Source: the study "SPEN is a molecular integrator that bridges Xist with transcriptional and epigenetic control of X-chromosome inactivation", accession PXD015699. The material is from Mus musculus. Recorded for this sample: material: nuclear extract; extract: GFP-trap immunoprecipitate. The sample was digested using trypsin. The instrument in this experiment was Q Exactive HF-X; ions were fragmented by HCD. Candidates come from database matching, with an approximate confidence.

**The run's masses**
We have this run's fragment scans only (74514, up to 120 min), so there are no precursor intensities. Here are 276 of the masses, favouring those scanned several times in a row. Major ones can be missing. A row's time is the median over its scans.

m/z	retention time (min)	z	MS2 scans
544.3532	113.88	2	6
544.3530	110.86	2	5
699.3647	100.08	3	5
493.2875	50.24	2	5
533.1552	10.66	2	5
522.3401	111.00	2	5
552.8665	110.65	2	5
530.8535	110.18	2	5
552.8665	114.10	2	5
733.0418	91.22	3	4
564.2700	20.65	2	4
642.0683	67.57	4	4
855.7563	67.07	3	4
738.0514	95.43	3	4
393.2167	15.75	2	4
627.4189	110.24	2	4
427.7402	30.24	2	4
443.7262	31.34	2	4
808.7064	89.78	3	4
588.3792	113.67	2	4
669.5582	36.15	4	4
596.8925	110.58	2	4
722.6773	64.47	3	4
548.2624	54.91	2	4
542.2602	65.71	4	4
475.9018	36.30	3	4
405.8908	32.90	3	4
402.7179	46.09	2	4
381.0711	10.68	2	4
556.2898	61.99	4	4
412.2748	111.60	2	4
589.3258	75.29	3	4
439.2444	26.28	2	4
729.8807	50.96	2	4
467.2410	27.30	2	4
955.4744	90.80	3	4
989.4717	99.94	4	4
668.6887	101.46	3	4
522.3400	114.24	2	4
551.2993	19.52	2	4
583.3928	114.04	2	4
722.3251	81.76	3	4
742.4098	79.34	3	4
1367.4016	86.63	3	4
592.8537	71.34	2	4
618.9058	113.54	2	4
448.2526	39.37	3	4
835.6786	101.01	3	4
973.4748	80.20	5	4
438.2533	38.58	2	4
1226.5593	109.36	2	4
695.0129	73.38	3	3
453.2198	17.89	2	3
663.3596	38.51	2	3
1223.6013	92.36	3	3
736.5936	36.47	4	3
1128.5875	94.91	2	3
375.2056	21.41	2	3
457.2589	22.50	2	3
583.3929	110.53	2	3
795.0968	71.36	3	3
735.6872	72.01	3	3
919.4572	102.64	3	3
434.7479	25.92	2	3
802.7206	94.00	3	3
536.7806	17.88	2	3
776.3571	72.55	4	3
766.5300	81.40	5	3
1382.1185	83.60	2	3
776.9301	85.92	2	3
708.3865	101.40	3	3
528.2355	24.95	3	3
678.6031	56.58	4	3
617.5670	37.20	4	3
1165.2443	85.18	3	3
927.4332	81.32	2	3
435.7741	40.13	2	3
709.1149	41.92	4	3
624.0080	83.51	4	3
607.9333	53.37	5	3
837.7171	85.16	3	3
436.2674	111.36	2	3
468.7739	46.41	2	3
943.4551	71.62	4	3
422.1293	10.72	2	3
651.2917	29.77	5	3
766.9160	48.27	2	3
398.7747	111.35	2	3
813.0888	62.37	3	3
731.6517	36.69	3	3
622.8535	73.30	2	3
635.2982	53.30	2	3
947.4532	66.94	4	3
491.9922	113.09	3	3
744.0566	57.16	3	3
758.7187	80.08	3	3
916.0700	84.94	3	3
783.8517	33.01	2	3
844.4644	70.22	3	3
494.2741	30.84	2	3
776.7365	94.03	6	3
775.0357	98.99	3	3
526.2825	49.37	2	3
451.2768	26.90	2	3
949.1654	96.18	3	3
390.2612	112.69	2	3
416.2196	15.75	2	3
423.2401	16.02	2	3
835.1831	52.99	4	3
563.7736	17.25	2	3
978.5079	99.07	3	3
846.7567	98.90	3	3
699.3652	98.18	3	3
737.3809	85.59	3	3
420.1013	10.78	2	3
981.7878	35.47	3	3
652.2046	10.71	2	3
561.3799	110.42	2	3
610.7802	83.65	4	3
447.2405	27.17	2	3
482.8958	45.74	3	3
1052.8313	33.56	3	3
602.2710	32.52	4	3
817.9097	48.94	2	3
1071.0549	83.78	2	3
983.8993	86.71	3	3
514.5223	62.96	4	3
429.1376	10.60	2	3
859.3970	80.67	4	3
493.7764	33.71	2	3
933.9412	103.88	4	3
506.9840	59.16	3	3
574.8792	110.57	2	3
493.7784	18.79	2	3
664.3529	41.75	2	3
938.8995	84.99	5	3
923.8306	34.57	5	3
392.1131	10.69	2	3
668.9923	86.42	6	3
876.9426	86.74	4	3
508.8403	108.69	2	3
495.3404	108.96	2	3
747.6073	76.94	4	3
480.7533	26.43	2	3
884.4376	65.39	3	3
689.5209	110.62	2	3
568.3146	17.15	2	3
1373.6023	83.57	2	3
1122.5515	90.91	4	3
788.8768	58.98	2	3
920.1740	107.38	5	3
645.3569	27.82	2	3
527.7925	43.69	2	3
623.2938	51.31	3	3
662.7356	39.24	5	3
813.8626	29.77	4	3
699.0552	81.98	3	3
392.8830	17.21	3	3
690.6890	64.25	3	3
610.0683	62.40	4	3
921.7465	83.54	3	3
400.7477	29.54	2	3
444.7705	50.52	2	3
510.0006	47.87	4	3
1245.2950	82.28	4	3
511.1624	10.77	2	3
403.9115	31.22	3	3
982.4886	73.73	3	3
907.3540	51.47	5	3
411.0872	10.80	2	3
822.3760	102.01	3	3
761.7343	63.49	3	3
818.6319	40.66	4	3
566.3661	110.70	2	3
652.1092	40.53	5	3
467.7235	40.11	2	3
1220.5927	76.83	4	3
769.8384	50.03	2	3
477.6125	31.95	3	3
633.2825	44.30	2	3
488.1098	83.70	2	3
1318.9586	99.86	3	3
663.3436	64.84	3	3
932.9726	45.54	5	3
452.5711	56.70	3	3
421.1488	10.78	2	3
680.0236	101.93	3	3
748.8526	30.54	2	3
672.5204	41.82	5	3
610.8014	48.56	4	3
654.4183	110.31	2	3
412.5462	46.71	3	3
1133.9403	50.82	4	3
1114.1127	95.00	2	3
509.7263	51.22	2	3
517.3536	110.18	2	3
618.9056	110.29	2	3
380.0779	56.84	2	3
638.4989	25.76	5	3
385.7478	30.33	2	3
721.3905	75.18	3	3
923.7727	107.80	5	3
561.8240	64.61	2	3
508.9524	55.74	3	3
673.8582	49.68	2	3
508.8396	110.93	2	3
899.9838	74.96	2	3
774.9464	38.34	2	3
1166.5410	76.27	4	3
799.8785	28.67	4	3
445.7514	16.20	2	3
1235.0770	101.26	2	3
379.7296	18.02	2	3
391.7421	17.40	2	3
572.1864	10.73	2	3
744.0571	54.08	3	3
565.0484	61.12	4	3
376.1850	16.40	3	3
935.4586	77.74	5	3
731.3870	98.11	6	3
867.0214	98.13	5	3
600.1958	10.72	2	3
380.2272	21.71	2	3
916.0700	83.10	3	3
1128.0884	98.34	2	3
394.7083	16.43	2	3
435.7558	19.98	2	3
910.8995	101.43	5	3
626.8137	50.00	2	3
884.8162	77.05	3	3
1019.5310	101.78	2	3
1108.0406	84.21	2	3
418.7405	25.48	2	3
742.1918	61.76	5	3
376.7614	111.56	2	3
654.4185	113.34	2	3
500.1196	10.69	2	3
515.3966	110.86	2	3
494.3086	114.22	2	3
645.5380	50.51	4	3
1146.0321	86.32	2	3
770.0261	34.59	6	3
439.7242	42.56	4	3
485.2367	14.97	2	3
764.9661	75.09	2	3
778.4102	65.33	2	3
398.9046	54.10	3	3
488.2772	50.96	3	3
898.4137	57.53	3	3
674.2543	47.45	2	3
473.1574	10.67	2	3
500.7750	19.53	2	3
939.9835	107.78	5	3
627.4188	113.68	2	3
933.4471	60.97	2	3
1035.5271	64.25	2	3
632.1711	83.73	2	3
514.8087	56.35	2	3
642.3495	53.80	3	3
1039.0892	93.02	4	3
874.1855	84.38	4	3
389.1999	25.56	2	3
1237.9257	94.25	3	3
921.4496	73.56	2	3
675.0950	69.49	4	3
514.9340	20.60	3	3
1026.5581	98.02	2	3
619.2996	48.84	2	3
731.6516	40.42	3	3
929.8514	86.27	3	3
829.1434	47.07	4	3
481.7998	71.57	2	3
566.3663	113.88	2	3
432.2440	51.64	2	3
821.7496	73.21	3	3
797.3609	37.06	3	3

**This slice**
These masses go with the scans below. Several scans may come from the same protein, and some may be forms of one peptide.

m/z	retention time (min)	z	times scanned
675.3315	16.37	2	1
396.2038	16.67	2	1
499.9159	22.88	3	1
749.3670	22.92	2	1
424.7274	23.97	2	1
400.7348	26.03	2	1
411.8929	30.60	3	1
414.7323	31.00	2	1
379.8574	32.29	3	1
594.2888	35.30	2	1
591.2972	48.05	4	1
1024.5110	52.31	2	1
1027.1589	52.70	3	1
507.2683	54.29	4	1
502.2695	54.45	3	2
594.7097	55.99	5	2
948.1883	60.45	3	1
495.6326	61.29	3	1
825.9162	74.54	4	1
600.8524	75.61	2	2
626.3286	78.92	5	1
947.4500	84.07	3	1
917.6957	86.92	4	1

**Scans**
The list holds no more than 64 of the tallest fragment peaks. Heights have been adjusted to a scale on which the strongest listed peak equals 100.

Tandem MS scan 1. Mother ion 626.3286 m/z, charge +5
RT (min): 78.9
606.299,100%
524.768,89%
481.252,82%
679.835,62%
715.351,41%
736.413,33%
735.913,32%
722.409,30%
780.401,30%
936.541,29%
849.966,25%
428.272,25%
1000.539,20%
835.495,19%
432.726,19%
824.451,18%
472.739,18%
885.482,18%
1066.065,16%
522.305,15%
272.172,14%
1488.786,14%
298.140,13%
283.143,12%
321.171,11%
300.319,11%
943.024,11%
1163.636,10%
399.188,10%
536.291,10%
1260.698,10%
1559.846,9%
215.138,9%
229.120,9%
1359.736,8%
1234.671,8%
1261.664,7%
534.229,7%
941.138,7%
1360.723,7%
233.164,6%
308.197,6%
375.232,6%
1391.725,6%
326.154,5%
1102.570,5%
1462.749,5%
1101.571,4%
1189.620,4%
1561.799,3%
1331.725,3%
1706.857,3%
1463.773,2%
Fragment matches:
272.17,y2
428.27,y3
432.73,y7++
481.25,y8++
321.17,y8+++
524.77,y9++
606.30,y10++
679.84,y11++
715.35,y12++
308.20,b3
536.29,b5
1102.57,b10
735.91,b14++
849.97,b16++
885.48,b17++
472.74,y8-NH3++
229.12,internal VE
326.15,internal PPM
534.23,internal PPSHD
736.41,b14++ isotope
Suggested sequence: LPPPMPPSERLLAAVEAFYSPPSHDRPR, strong, 90%
From: Calcium homeostasis endoplasmic reticulum protein (Cherp, Q8CGZ0)

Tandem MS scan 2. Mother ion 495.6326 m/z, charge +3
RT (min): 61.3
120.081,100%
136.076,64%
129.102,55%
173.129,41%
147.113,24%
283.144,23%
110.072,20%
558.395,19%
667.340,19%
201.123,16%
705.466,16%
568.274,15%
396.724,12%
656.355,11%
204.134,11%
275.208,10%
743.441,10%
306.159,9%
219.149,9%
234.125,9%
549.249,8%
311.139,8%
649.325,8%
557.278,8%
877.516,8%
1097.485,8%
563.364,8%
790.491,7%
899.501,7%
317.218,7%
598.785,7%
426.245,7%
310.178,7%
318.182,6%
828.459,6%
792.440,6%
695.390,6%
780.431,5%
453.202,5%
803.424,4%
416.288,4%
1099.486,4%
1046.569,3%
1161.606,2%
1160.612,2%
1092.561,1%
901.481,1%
Fragment matches:
147.11,y1
275.21,y2
558.40,y5
705.47,y6
568.27,b5
667.34,b6
780.43,b7
129.10,y1-H2O
649.33,b6-H2O
318.18,internal LFG
110.07,H immonium
120.08,F immonium
Suggested sequence: TIHTDVLFGLLKK, very strong, 99%
From: ATP-dependent RNA helicase DHX8 (Dhx8, A2A4P0)
Another precursor seems to contribute: YFPTQALNFAFKDKYK (4+), giving y2 310.18, b2 311.14, y6 828.46, y7 899.50, y8 1046.57, y9 1160.61

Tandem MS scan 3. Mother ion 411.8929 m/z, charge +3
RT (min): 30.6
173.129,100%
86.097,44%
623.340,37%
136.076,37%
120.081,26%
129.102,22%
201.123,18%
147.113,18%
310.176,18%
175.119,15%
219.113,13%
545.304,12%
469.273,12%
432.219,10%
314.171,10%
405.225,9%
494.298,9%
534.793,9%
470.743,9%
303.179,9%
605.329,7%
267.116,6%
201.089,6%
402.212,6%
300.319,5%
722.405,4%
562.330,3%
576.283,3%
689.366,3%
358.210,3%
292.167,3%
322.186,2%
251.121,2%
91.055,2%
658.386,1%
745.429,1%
Fragment matches:
175.12,y1
303.18,y2
432.22,y3
545.30,y4
658.39,y5
745.43,y6
358.21,b3
576.28,b5
689.37,b6
86.10,L/I immonium
Suggested sequence: KTQMSILEQR, very strong, 99%
From: ATP-dependent RNA helicase DHX8 (Dhx8, A2A4P0)

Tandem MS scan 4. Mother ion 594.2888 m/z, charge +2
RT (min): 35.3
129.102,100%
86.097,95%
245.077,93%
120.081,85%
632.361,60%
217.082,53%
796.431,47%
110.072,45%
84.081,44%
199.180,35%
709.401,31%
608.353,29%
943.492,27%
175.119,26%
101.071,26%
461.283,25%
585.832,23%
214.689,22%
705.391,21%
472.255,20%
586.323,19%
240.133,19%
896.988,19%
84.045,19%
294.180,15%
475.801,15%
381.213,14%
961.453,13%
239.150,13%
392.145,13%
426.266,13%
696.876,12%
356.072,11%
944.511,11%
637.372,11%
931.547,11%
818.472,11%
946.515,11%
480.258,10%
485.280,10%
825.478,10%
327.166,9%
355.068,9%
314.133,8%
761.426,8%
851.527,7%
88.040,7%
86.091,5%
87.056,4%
Fragment matches:
461.28,y4
608.35,y5
709.40,y6
796.43,y7
943.49,y8
472.26,y8++
245.08,b2
392.15,b3
129.10,y1-H2O
88.04,a1
217.08,a2
84.05,E-H2O immonium
84.08,K-NH3 immonium
120.08,F immonium
Suggested sequence: DEFSTFGTRK, very strong, 99%
From: Calcium homeostasis endoplasmic reticulum protein (Cherp, Q8CGZ0)

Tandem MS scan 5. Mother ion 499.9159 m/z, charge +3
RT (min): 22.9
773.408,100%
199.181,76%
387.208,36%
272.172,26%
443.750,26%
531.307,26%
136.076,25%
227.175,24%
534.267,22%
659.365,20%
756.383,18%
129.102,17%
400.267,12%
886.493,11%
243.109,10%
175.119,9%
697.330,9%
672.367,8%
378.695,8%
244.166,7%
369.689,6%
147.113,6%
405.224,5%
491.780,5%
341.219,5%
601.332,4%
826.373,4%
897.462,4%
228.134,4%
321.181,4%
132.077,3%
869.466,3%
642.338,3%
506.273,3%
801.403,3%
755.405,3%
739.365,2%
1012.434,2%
Fragment matches:
147.11,y1
244.17,y2
601.33,y5
672.37,y6
801.40,y7
405.22,b3
534.27,b4
697.33,b5
826.37,b6
1012.43,b8
129.10,y1-H2O
506.27,a4
136.08,Y immonium
Suggested sequence: RTFEYEADKNPK, very strong, 99%
From: DENN domain-containing protein 2B (Dennd2b, Q924W7)
Another precursor seems to contribute: IINQMKPR (2+), giving y1 175.12, b2 227.18, y2 272.17, b3 341.22, y3 400.27, y4 531.31, y5 659.37, y6 773.41, y7 886.49

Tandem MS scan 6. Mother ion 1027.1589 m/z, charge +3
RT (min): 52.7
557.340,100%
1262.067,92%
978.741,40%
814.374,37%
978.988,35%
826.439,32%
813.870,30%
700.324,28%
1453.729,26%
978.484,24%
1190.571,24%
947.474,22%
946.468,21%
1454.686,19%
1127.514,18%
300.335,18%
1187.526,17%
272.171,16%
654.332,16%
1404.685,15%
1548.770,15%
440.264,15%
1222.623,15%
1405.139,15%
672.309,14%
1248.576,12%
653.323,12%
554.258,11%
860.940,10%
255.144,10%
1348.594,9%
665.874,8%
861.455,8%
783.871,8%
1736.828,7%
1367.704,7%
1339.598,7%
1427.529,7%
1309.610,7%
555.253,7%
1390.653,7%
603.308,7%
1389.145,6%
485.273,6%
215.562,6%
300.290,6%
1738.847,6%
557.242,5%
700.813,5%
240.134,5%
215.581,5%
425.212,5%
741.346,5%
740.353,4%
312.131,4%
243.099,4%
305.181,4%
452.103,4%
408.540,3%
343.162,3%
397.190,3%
Fragment matches:
272.17,y2
557.34,y5
826.44,y8
1222.62,y12
1453.73,y15
1736.83,y18
1190.57,y24++
243.10,b2
700.32,b6
1187.53,b11
672.31,b12++
700.81,b13++
813.87,b15++
1127.51,b22++
1262.07,b25++
255.14,y2-NH3
603.31,y12-NH3++
740.35,b14-H2O++
1339.60,b27-NH3++
814.37,b15++ isotope
Suggested sequence: [Acetyl]-AEVSRDSEAAERGPEGSSPEAVPGDATIPR, strong, 90%
From: Polyamine-modulated factor 1 (Pmf1, Q9CPV5)

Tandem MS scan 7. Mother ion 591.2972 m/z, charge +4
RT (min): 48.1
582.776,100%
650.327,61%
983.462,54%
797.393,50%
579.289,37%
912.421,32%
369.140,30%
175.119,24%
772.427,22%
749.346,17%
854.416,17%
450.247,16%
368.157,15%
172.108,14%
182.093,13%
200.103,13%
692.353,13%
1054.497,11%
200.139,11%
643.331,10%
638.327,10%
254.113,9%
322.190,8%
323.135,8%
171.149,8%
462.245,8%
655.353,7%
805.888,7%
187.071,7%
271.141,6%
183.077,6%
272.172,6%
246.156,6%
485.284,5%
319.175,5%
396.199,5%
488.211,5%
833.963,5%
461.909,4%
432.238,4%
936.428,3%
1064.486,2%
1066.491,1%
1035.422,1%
Fragment matches:
175.12,y1
432.24,y3
643.33,y5
1064.49,y8
749.35,y11++
805.89,y12++
854.42,y13++
655.35,b5
396.20,b3-NH3
638.33,b5-NH3
319.18,b5-H2O++
Suggested sequence: QQRLEPLYNRYEEPNAWR, strong, 90%
From: ATP-dependent RNA helicase DHX8 (Dhx8, A2A4P0)
Another precursor seems to contribute: QAADFAEQFR (2+), giving b2 200.10, b3 271.14, y2 322.19, y3 450.25, y4 579.29, y5 650.33, y6 797.39, y7 912.42, y8 983.46, y9 1054.50

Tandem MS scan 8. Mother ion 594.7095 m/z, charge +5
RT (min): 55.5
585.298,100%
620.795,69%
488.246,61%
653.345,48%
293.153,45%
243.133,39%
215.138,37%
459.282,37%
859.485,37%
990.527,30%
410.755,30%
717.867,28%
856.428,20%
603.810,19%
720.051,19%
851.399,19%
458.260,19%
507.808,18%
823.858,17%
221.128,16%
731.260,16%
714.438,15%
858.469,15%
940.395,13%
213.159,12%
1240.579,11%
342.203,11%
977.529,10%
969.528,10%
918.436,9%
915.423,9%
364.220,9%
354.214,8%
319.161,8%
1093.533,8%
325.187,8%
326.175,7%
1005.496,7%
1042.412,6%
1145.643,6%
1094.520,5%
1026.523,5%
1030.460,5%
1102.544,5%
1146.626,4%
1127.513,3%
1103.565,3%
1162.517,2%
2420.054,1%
Fragment matches:
488.25,y4
585.30,y5
293.15,y5++
243.13,b2
915.42,b7
1240.58,b10
620.80,b10++
215.14,a2
Suggested sequence: LEDHEYKPLDPKDIRLPPPMPPSER, strong, 90%
From: Calcium homeostasis endoplasmic reticulum protein (Cherp, Q8CGZ0)

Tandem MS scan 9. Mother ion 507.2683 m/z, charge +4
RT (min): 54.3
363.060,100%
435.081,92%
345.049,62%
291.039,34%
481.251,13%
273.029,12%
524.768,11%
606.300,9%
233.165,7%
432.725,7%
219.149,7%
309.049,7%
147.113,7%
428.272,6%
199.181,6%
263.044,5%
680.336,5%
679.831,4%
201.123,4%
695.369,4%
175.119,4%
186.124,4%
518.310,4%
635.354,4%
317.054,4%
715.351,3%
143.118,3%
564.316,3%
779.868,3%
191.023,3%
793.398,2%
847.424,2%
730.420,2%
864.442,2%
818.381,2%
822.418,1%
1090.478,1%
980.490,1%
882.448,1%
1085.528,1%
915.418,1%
Against scan 1, the neutral mass is about 1101.56 Da lighter. Recurring here: that scan's y3, y7++, y8++, y9++, y10++, y11++ and y12++.
Fragment matches:
175.12,y1
428.27,y3
864.44,y7
432.73,y7++
481.25,y8++
524.77,y9++
606.30,y10++
679.83,y11++
715.35,y12++
779.87,y13++
847.42,y7-NH3
199.18,a2
680.34,y11++ isotope
Suggested sequence: LLAAVEAFYSPPSHDRPR, very strong, 99%
From: Calcium homeostasis endoplasmic reticulum protein (Cherp, Q8CGZ0)

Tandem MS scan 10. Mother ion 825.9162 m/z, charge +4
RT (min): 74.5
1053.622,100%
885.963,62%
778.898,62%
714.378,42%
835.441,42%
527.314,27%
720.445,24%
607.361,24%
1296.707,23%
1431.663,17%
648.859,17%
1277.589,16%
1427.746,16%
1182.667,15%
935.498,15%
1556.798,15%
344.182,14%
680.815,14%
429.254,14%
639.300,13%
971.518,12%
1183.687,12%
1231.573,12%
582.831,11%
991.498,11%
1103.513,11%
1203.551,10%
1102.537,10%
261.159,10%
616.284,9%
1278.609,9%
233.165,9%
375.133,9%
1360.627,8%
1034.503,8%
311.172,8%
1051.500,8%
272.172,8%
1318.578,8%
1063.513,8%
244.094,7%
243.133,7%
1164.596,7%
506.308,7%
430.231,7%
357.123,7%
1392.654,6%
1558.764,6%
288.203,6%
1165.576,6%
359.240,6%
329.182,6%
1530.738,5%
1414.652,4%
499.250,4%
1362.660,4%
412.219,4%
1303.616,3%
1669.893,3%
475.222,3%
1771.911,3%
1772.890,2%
Fragment matches:
288.20,y2
359.24,y3
506.31,y4
607.36,y5
720.45,y6
429.25,y7++
1053.62,y9
527.31,y9++
1182.67,y10
1296.71,y11
648.86,y11++
1427.75,y12
714.38,y12++
1556.80,y13
778.90,y13++
1669.89,y14
835.44,y14++
885.96,y15++
935.50,y16++
991.50,y26+++
329.18,b3
430.23,b4
1102.54,b10
1231.57,b11
1360.63,b12
680.82,b12++
1431.66,b13
1530.74,b14
582.83,y10-H2O++
311.17,b3-H2O
412.22,b4-H2O
499.25,b5-H2O
243.13,internal IE
244.09,internal NE
344.18,internal TIE
357.12,internal EMN-H2O
375.13,internal EMN
475.22,internal TIEM
Suggested sequence: LSQTSNVDKEEEAVTIEMNEPVHLTFALR, very strong, 99%
From: Proliferating cell nuclear antigen (Pcna, P17918)

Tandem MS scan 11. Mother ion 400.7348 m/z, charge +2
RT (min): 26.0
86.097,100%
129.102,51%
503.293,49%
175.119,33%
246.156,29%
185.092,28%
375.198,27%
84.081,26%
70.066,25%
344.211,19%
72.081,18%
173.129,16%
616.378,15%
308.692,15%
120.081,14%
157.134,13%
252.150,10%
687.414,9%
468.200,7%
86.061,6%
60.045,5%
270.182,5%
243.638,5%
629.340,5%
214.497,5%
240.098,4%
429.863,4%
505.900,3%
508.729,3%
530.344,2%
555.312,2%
Fragment matches:
175.12,y1
246.16,y2
375.20,y3
503.29,y4
252.15,y4++
616.38,y5
308.69,y5++
687.41,y6
344.21,y6++
185.09,b2
555.31,b5
243.64,y4-NH3++
86.06,a1
270.18,a3
84.08,K-NH3 immonium
86.10,L/I immonium
Suggested sequence: [Acetyl]-AALKEAR, very strong, 99%
From: RNA polymerase II elongation factor ELL (Ell, O08856)

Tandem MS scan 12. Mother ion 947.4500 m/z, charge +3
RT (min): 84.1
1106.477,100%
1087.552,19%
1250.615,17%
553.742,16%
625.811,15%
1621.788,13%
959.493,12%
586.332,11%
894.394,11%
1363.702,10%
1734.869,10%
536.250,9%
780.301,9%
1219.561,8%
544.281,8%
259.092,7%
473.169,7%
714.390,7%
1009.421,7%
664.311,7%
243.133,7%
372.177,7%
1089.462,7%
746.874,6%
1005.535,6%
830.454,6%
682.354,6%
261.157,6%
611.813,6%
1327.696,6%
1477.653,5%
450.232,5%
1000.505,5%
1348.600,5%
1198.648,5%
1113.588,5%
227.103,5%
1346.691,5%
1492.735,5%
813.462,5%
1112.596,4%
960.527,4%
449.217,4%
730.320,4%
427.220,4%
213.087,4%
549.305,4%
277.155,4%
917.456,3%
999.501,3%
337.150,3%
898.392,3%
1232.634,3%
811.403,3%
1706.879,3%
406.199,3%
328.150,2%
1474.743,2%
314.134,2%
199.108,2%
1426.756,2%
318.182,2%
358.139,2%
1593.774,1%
Fragment matches:
261.16,y2
449.22,y4
536.25,y5
664.31,y6
894.39,y8
1009.42,y9
1106.48,y10
553.74,y10++
1219.56,y11
1348.60,y12
1477.65,y13
318.18,b3
830.45,b7
959.49,b8
1087.55,b9
544.28,b9++
1250.62,b10
625.81,b10++
1363.70,b11
682.35,b11++
1492.74,b12
746.87,b12++
1621.79,b13
811.40,b13++
1734.87,b14
730.32,y13-H2O++
1474.74,b12-H2O
1706.88,a14
213.09,internal PD
243.13,internal LE
259.09,internal EE
277.16,internal YL
314.13,internal PDT
372.18,internal LEE
406.20,internal YLE
427.22,internal LPDT
Suggested sequence: GLFEQRVEQYLEELPDTEQSGMNK, very strong, 99%
From: DENN domain-containing protein 2B (Dennd2b, Q924W7)

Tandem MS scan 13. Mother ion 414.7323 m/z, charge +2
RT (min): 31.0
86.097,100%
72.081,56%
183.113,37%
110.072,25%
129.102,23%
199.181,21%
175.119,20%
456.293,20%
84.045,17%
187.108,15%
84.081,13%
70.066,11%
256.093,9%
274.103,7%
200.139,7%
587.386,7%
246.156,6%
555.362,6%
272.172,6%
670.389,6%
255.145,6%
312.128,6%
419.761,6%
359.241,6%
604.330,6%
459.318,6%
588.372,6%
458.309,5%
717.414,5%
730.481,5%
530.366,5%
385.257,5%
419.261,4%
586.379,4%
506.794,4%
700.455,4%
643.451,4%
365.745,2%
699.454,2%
Fragment matches:
175.12,y1
272.17,y2
385.26,y3
456.29,y4
555.36,y5
670.39,y6
274.10,b3
255.15,y2-NH3
256.09,b3-H2O
70.07,P immonium
72.08,V immonium
86.10,L/I immonium
Suggested sequence: ASDVALPR, very strong, 99%
From: Homeobox protein TGIF2 (Tgif2, Q8C0Y1)

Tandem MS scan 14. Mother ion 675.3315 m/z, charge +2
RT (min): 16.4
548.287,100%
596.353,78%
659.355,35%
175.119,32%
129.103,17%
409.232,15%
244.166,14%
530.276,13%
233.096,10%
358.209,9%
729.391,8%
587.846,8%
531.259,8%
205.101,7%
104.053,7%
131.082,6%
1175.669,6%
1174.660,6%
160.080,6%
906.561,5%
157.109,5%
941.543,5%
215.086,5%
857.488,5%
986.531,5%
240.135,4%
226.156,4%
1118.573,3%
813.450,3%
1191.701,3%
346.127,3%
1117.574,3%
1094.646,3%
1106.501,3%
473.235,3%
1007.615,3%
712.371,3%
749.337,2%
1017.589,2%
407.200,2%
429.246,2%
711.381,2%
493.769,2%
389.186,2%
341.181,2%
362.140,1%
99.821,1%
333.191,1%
Fragment matches:
244.17,y2
358.21,y3
473.24,y4
729.39,y6
857.49,y7
429.25,y7++
986.53,y8
493.77,y8++
1117.57,y9
233.10,b2
749.34,b6
1106.50,b9
129.10,y1-H2O
226.16,y2-H2O
341.18,y3-NH3
711.38,y6-H2O
712.37,y6-NH3
215.09,b2-H2O
346.13,b3-H2O
205.10,a2
104.05,M immonium
1118.57,y9 isotope
Suggested sequence: MTMEKQKDNPK, very strong, 99%
From: Calcium homeostasis endoplasmic reticulum protein (Cherp, Q8CGZ0)

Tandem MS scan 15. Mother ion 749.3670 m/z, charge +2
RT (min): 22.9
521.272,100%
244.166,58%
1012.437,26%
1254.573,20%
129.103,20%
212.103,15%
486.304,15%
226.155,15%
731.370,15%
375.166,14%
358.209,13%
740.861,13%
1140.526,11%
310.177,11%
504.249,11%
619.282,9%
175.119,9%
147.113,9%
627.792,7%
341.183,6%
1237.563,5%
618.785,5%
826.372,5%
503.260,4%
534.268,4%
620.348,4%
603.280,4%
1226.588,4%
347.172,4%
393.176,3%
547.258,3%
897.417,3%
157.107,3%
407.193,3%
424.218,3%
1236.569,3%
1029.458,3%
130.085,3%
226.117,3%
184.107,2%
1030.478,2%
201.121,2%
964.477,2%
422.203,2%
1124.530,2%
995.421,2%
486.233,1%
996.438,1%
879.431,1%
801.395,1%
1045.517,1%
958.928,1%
Same neutral mass as scan 5, in a different charge state and at about the same time. The peaks in common include scan 5's b4, b6, b8, y1 and y2.
Fragment matches:
147.11,y1
244.17,y2
358.21,y3
486.30,y4
964.48,y8
547.26,y9++
534.27,b4
826.37,b6
897.42,b7
1012.44,b8
1140.53,b9
1254.57,b10
627.79,b10++
129.10,y1-H2O
130.09,y1-NH3
226.16,y2-H2O
341.18,y3-NH3
1236.57,b10-H2O
618.79,b10-H2O++
619.28,b10-NH3++
1226.59,a10
740.86,p-NH3++
184.11,internal NP-CO
212.10,internal NP
Suggested sequence: RTFEYEADKNPK, very strong, 99%
From: DENN domain-containing protein 2B (Dennd2b, Q924W7)

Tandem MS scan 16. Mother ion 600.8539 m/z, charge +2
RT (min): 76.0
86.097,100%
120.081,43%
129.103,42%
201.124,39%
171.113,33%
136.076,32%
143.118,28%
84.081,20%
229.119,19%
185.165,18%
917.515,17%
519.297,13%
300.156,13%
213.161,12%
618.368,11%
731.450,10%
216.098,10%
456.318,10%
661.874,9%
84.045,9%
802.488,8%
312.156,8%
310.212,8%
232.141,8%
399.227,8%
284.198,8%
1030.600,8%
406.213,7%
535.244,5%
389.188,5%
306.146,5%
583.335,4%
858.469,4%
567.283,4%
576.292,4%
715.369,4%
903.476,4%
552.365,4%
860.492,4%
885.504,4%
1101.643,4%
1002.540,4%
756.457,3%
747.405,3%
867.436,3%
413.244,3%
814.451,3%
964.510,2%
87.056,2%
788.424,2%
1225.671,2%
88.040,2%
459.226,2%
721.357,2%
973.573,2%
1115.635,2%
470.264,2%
Fragment matches:
406.21,y3
519.30,y4
618.37,y5
731.45,y6
802.49,y7
917.52,y8
1030.60,y9
1101.64,y10
171.11,b2
284.20,b3
399.23,b4
470.26,b5
129.10,y1-H2O
389.19,y3-NH3
143.12,a2
185.17,internal LV-CO
201.12,internal LD-CO
213.16,internal LV
229.12,internal LD
300.16,internal ALD
84.05,Q-NH3 immonium
84.08,K-NH3 immonium
86.10,L/I immonium
88.04,D immonium
Suggested sequence: VALDALVLQMK, very strong, 99%
From: Probable ATP-dependent RNA helicase DHX34 (Dhx34, Q9DBV3)

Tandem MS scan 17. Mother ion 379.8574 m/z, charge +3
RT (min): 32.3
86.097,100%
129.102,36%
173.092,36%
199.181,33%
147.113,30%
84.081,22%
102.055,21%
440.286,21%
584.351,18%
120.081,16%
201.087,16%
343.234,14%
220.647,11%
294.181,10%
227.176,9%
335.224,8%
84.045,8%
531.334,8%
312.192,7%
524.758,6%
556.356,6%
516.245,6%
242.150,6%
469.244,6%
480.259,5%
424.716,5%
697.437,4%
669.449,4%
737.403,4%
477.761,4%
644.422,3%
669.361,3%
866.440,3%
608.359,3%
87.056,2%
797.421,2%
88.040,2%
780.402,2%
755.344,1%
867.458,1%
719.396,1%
Fragment matches:
147.11,y1
294.18,y2
480.26,y3
608.36,y4
737.40,y5
866.44,y6
469.24,y7++
201.09,b2
129.10,y1-H2O
719.40,y5-H2O
424.72,y6-H2O++
524.76,y8-H2O++
173.09,a2
84.05,E-H2O immonium
84.08,K-NH3 immonium
102.06,E immonium
120.08,F immonium
Suggested sequence: AEAEEKWFK, very strong, 99%
From: Serine/Arginine-related protein 53 (Rsrc1, Q9DBU6)
Another precursor seems to contribute: LIRGGSLPPVK (3+), giving b2 227.18, y3 343.23, y4 440.29, b6 584.35, b7 697.44

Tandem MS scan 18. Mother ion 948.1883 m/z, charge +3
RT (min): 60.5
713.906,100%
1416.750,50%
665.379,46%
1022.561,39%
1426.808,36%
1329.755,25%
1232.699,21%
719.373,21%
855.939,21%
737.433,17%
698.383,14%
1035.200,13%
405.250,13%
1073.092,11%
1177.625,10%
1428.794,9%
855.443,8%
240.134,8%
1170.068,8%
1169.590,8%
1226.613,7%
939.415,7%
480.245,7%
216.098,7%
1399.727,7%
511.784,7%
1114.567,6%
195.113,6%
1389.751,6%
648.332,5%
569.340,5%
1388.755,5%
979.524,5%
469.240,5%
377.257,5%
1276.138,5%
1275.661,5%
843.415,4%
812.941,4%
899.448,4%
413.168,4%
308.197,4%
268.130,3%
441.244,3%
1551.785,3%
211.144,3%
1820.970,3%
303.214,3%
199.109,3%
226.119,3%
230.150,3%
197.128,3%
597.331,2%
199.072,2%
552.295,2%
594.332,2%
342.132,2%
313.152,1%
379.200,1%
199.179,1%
Fragment matches:
569.34,y5
737.43,y7
1022.56,y10
511.78,y10++
1232.70,y12
1329.76,y13
665.38,y13++
1426.81,y14
713.91,y14++
1073.09,y22++
230.15,b2
698.38,b7
979.52,b10
1177.63,b12
1416.75,b15
199.11,b4-NH3++
1399.73,b15-NH3
1388.76,a15
195.11,internal PP
197.13,internal PV
211.14,internal LP
240.13,internal PAA
308.20,internal LPP
379.20,internal PPSP
405.25,internal PPPL
469.24,internal PSNGL
480.25,internal PPSPT
1389.75,a15 isotope
Suggested sequence: TKPSNGLPPSPTPAAPPPLPSTPAPPVTR, strong, 90%
From: DENN domain-containing protein 2B (Dennd2b, Q924W7)

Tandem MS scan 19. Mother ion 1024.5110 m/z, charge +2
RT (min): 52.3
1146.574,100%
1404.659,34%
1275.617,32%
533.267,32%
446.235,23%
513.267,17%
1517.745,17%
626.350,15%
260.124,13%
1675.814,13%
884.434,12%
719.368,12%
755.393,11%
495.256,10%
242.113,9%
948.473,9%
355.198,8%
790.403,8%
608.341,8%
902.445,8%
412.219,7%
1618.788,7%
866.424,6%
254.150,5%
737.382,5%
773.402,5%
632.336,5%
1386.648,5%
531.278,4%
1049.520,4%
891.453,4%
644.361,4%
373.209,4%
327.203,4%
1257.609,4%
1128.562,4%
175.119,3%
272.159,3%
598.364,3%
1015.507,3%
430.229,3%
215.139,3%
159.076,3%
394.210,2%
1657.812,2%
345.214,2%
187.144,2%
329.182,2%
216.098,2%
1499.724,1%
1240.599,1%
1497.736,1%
Fragment matches:
175.12,y1
446.24,y4
533.27,y5
632.34,y6
719.37,y7
790.40,y8
891.45,y9
948.47,y10
1049.52,y11
1146.57,y12
1275.62,y13
1404.66,y14
1517.75,y15
1618.79,y16
1675.81,y17
159.08,b2
260.12,b3
373.21,b4
430.23,b5
531.28,b6
644.36,b7
773.40,b8
902.45,b9
1128.56,y12-H2O
1257.61,y13-H2O
1386.65,y14-H2O
1499.72,y15-H2O
1657.81,y17-H2O
242.11,b3-H2O
355.20,b4-H2O
412.22,b5-H2O
513.27,b6-H2O
626.35,b7-H2O
755.39,b8-H2O
884.43,b9-H2O
1240.60,b13-H2O
1497.74,b16-H2O
345.21,a4
1015.51,p-H2O++
187.14,internal TL-CO
215.14,internal TL
254.15,internal GTL-H2O
272.16,internal GTL
329.18,internal GTLG
Suggested sequence: TGTLGTLEEPTGTASVSPSSR, very strong, 99%
From: DENN domain-containing protein 2B (Dennd2b, Q924W7)

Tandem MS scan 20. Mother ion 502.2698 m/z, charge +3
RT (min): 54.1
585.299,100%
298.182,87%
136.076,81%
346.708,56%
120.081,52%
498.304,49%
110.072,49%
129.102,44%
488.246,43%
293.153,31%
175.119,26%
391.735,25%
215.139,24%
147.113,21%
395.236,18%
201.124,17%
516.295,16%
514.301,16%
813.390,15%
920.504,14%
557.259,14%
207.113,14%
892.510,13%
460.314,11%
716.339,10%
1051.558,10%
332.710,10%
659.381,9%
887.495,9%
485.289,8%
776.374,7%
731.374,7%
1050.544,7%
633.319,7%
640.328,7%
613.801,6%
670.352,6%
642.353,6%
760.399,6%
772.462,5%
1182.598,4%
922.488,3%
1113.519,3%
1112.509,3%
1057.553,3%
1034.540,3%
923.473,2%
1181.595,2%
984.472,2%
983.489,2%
Compared with scan 8, the neutral mass is about 1464.72 Da lighter. Recurring here: that scan's y4, y5 and y5++.
Fragment matches:
175.12,y1
488.25,y4
585.30,y5
293.15,y5++
716.34,y6
813.39,y7
498.30,b4
298.18,b5++
346.71,b6++
395.24,b7++
920.50,b8
201.12,a2
892.51,a8
Suggested sequence: DIRLPPPMPPSER, very strong, 99%
From: Calcium homeostasis endoplasmic reticulum protein (Cherp, Q8CGZ0)
Another precursor seems to contribute: LEQFRVAHEDPMYDIIRENK (5+), giving y1 147.11, y5 659.38, y6 772.46, y7 887.50, y9 1181.60

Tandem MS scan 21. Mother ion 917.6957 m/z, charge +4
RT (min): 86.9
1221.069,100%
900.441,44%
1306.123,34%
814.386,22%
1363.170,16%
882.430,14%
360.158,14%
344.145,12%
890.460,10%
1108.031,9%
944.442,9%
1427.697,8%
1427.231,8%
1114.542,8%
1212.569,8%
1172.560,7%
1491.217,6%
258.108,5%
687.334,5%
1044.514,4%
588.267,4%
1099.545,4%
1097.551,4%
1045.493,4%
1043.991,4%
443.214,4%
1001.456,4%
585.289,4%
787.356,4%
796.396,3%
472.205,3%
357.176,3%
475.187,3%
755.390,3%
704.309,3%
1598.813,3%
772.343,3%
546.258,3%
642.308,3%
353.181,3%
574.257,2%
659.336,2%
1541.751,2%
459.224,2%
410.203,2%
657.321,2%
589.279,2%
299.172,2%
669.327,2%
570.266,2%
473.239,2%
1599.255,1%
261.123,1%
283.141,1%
Fragment matches:
1043.99,y18++
1108.03,y19++
1172.56,y20++
1221.07,y21++
814.39,y21+++
1306.12,y23++
1491.22,y26++
360.16,b3
473.24,b4
588.27,b5
687.33,b6
944.44,b8
1114.54,b10
1099.55,y10-H2O
1212.57,y21-NH3++
570.27,b5-H2O
669.33,b6-H2O
258.11,internal EQ
299.17,internal QLG
344.15,internal DLD
357.18,internal VEQ
443.21,internal DLDV
472.21,internal DVEQ
475.19,internal MDLD
Suggested sequence: LMDLDVEQLGIPEQEYSCVIKM[Oxidation]PSGE[Dehydrated]FARICR, very weak, 15% or LMDLDVEQLGIPEQEYSCVIKM[Oxidation]PS[Dehydrated]GEFARICR, very weak, 15% or another sequence or form, moderate, 70%
These differ only in where the modification sits.
From: Proliferating cell nuclear antigen (Pcna, P17918), if the peptide is right

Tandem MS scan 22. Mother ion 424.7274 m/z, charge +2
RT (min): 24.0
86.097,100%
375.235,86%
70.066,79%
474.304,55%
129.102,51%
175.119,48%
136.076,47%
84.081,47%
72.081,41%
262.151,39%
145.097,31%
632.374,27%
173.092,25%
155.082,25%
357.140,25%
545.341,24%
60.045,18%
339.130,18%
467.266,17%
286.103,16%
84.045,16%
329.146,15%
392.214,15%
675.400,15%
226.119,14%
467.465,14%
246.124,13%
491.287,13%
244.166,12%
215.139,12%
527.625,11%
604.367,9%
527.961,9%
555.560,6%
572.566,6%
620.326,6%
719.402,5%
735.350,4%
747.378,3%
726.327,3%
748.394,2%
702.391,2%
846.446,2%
Fragment matches:
175.12,y1
262.15,y2
375.24,y3
474.30,y4
545.34,y5
632.37,y6
719.40,y7
286.10,b3-H2O
357.14,b4-H2O
60.05,S immonium
72.08,V immonium
84.05,E-H2O immonium
86.10,L/I immonium
Suggested sequence: ESSAVLSR, very strong, 99%
From: DENN domain-containing protein 2B (Dennd2b, Q924W7)

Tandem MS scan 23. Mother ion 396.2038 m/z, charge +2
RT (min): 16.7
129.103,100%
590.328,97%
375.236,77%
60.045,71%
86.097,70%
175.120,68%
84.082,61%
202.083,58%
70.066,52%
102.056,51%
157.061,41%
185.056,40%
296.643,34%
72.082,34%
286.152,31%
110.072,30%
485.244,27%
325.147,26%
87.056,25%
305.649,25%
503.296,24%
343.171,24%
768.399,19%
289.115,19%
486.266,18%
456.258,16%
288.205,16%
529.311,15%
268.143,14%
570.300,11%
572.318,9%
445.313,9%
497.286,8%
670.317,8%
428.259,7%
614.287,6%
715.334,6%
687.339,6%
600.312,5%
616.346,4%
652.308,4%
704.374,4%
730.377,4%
Fragment matches:
175.12,y1
288.21,y2
375.24,y3
503.30,y4
590.33,y5
704.37,y6
202.08,b2
289.12,b3
486.27,y4-NH3
572.32,y5-H2O
687.34,y6-NH3
185.06,b2-NH3
60.05,a1
86.10,L/I immonium
87.06,N immonium
Suggested sequence: SNSQSLR, very strong, 99%
From: DENN domain-containing protein 2B (Dennd2b, Q924W7)
Another precursor seems to contribute: RDAINSPERK (3+), giving b4 456.26, y4 529.31, b5 570.30, y5 616.35

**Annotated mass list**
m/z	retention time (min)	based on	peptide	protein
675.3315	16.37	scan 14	MTMEKQKDNPK	Cherp
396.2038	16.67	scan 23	SNSQSLR	Dennd2b
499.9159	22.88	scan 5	RTFEYEADKNPK	Dennd2b
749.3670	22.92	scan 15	RTFEYEADKNPK	Dennd2b
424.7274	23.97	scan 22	ESSAVLSR	Dennd2b
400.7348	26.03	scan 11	[Acetyl]-AALKEAR	Ell
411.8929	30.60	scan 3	KTQMSILEQR	Dhx8
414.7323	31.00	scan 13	ASDVALPR	Tgif2
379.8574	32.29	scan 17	AEAEEKWFK	Rsrc1
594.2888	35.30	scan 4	DEFSTFGTRK	Cherp
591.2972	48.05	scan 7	QQRLEPLYNRYEEPNAWR	Dhx8
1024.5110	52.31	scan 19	TGTLGTLEEPTGTASVSPSSR	Dennd2b
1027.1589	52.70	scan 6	[Acetyl]-AEVSRDSEAAERGPEGSSPEAVPGDATIPR	Pmf1
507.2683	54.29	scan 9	LLAAVEAFYSPPSHDRPR	Cherp
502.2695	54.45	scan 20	DIRLPPPMPPSER	Cherp
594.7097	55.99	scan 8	LEDHEYKPLDPKDIRLPPPMPPSER	Cherp
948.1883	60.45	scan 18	TKPSNGLPPSPTPAAPPPLPSTPAPPVTR	Dennd2b
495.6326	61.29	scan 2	TIHTDVLFGLLKK	Dhx8
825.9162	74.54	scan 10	LSQTSNVDKEEEAVTIEMNEPVHLTFALR	Pcna
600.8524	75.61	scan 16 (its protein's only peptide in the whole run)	VALDALVLQMK	Dhx34 (rests on one peptide)
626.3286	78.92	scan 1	LPPPMPPSERLLAAVEAFYSPPSHDRPR	Cherp
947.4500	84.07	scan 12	GLFEQRVEQYLEELPDTEQSGMNK	Dennd2b
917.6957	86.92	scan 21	LMDLDVEQLGIPEQEYSCVIKM[Oxidation]PSGE[Dehydrated]FARICR (only a guess)	Pcna, if the peptide is right

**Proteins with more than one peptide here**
- Scans 1, 4, 8, 9, 14 and 20: 6 peptides of Calcium homeostasis endoplasmic reticulum protein (Cherp, Q8CGZ0). These scans cover residues 33-43, 670-712 and 922-931 of its 936 residues.
- Scans 2, 3 and 7: 3 peptides of ATP-dependent RNA helicase DHX8 (Dhx8, A2A4P0). These scans cover residues 577-586, 715-727 and 1219-1236 of its 1244 residues.
- Scans 5, 12, 15, 18, 19, 22 and 23: 6 peptides of DENN domain-containing protein 2B (Dennd2b, Q924W7). These scans cover residues 274-281, 314-334, 389-429, 545-551 and 1095-1118 of its 1134 residues.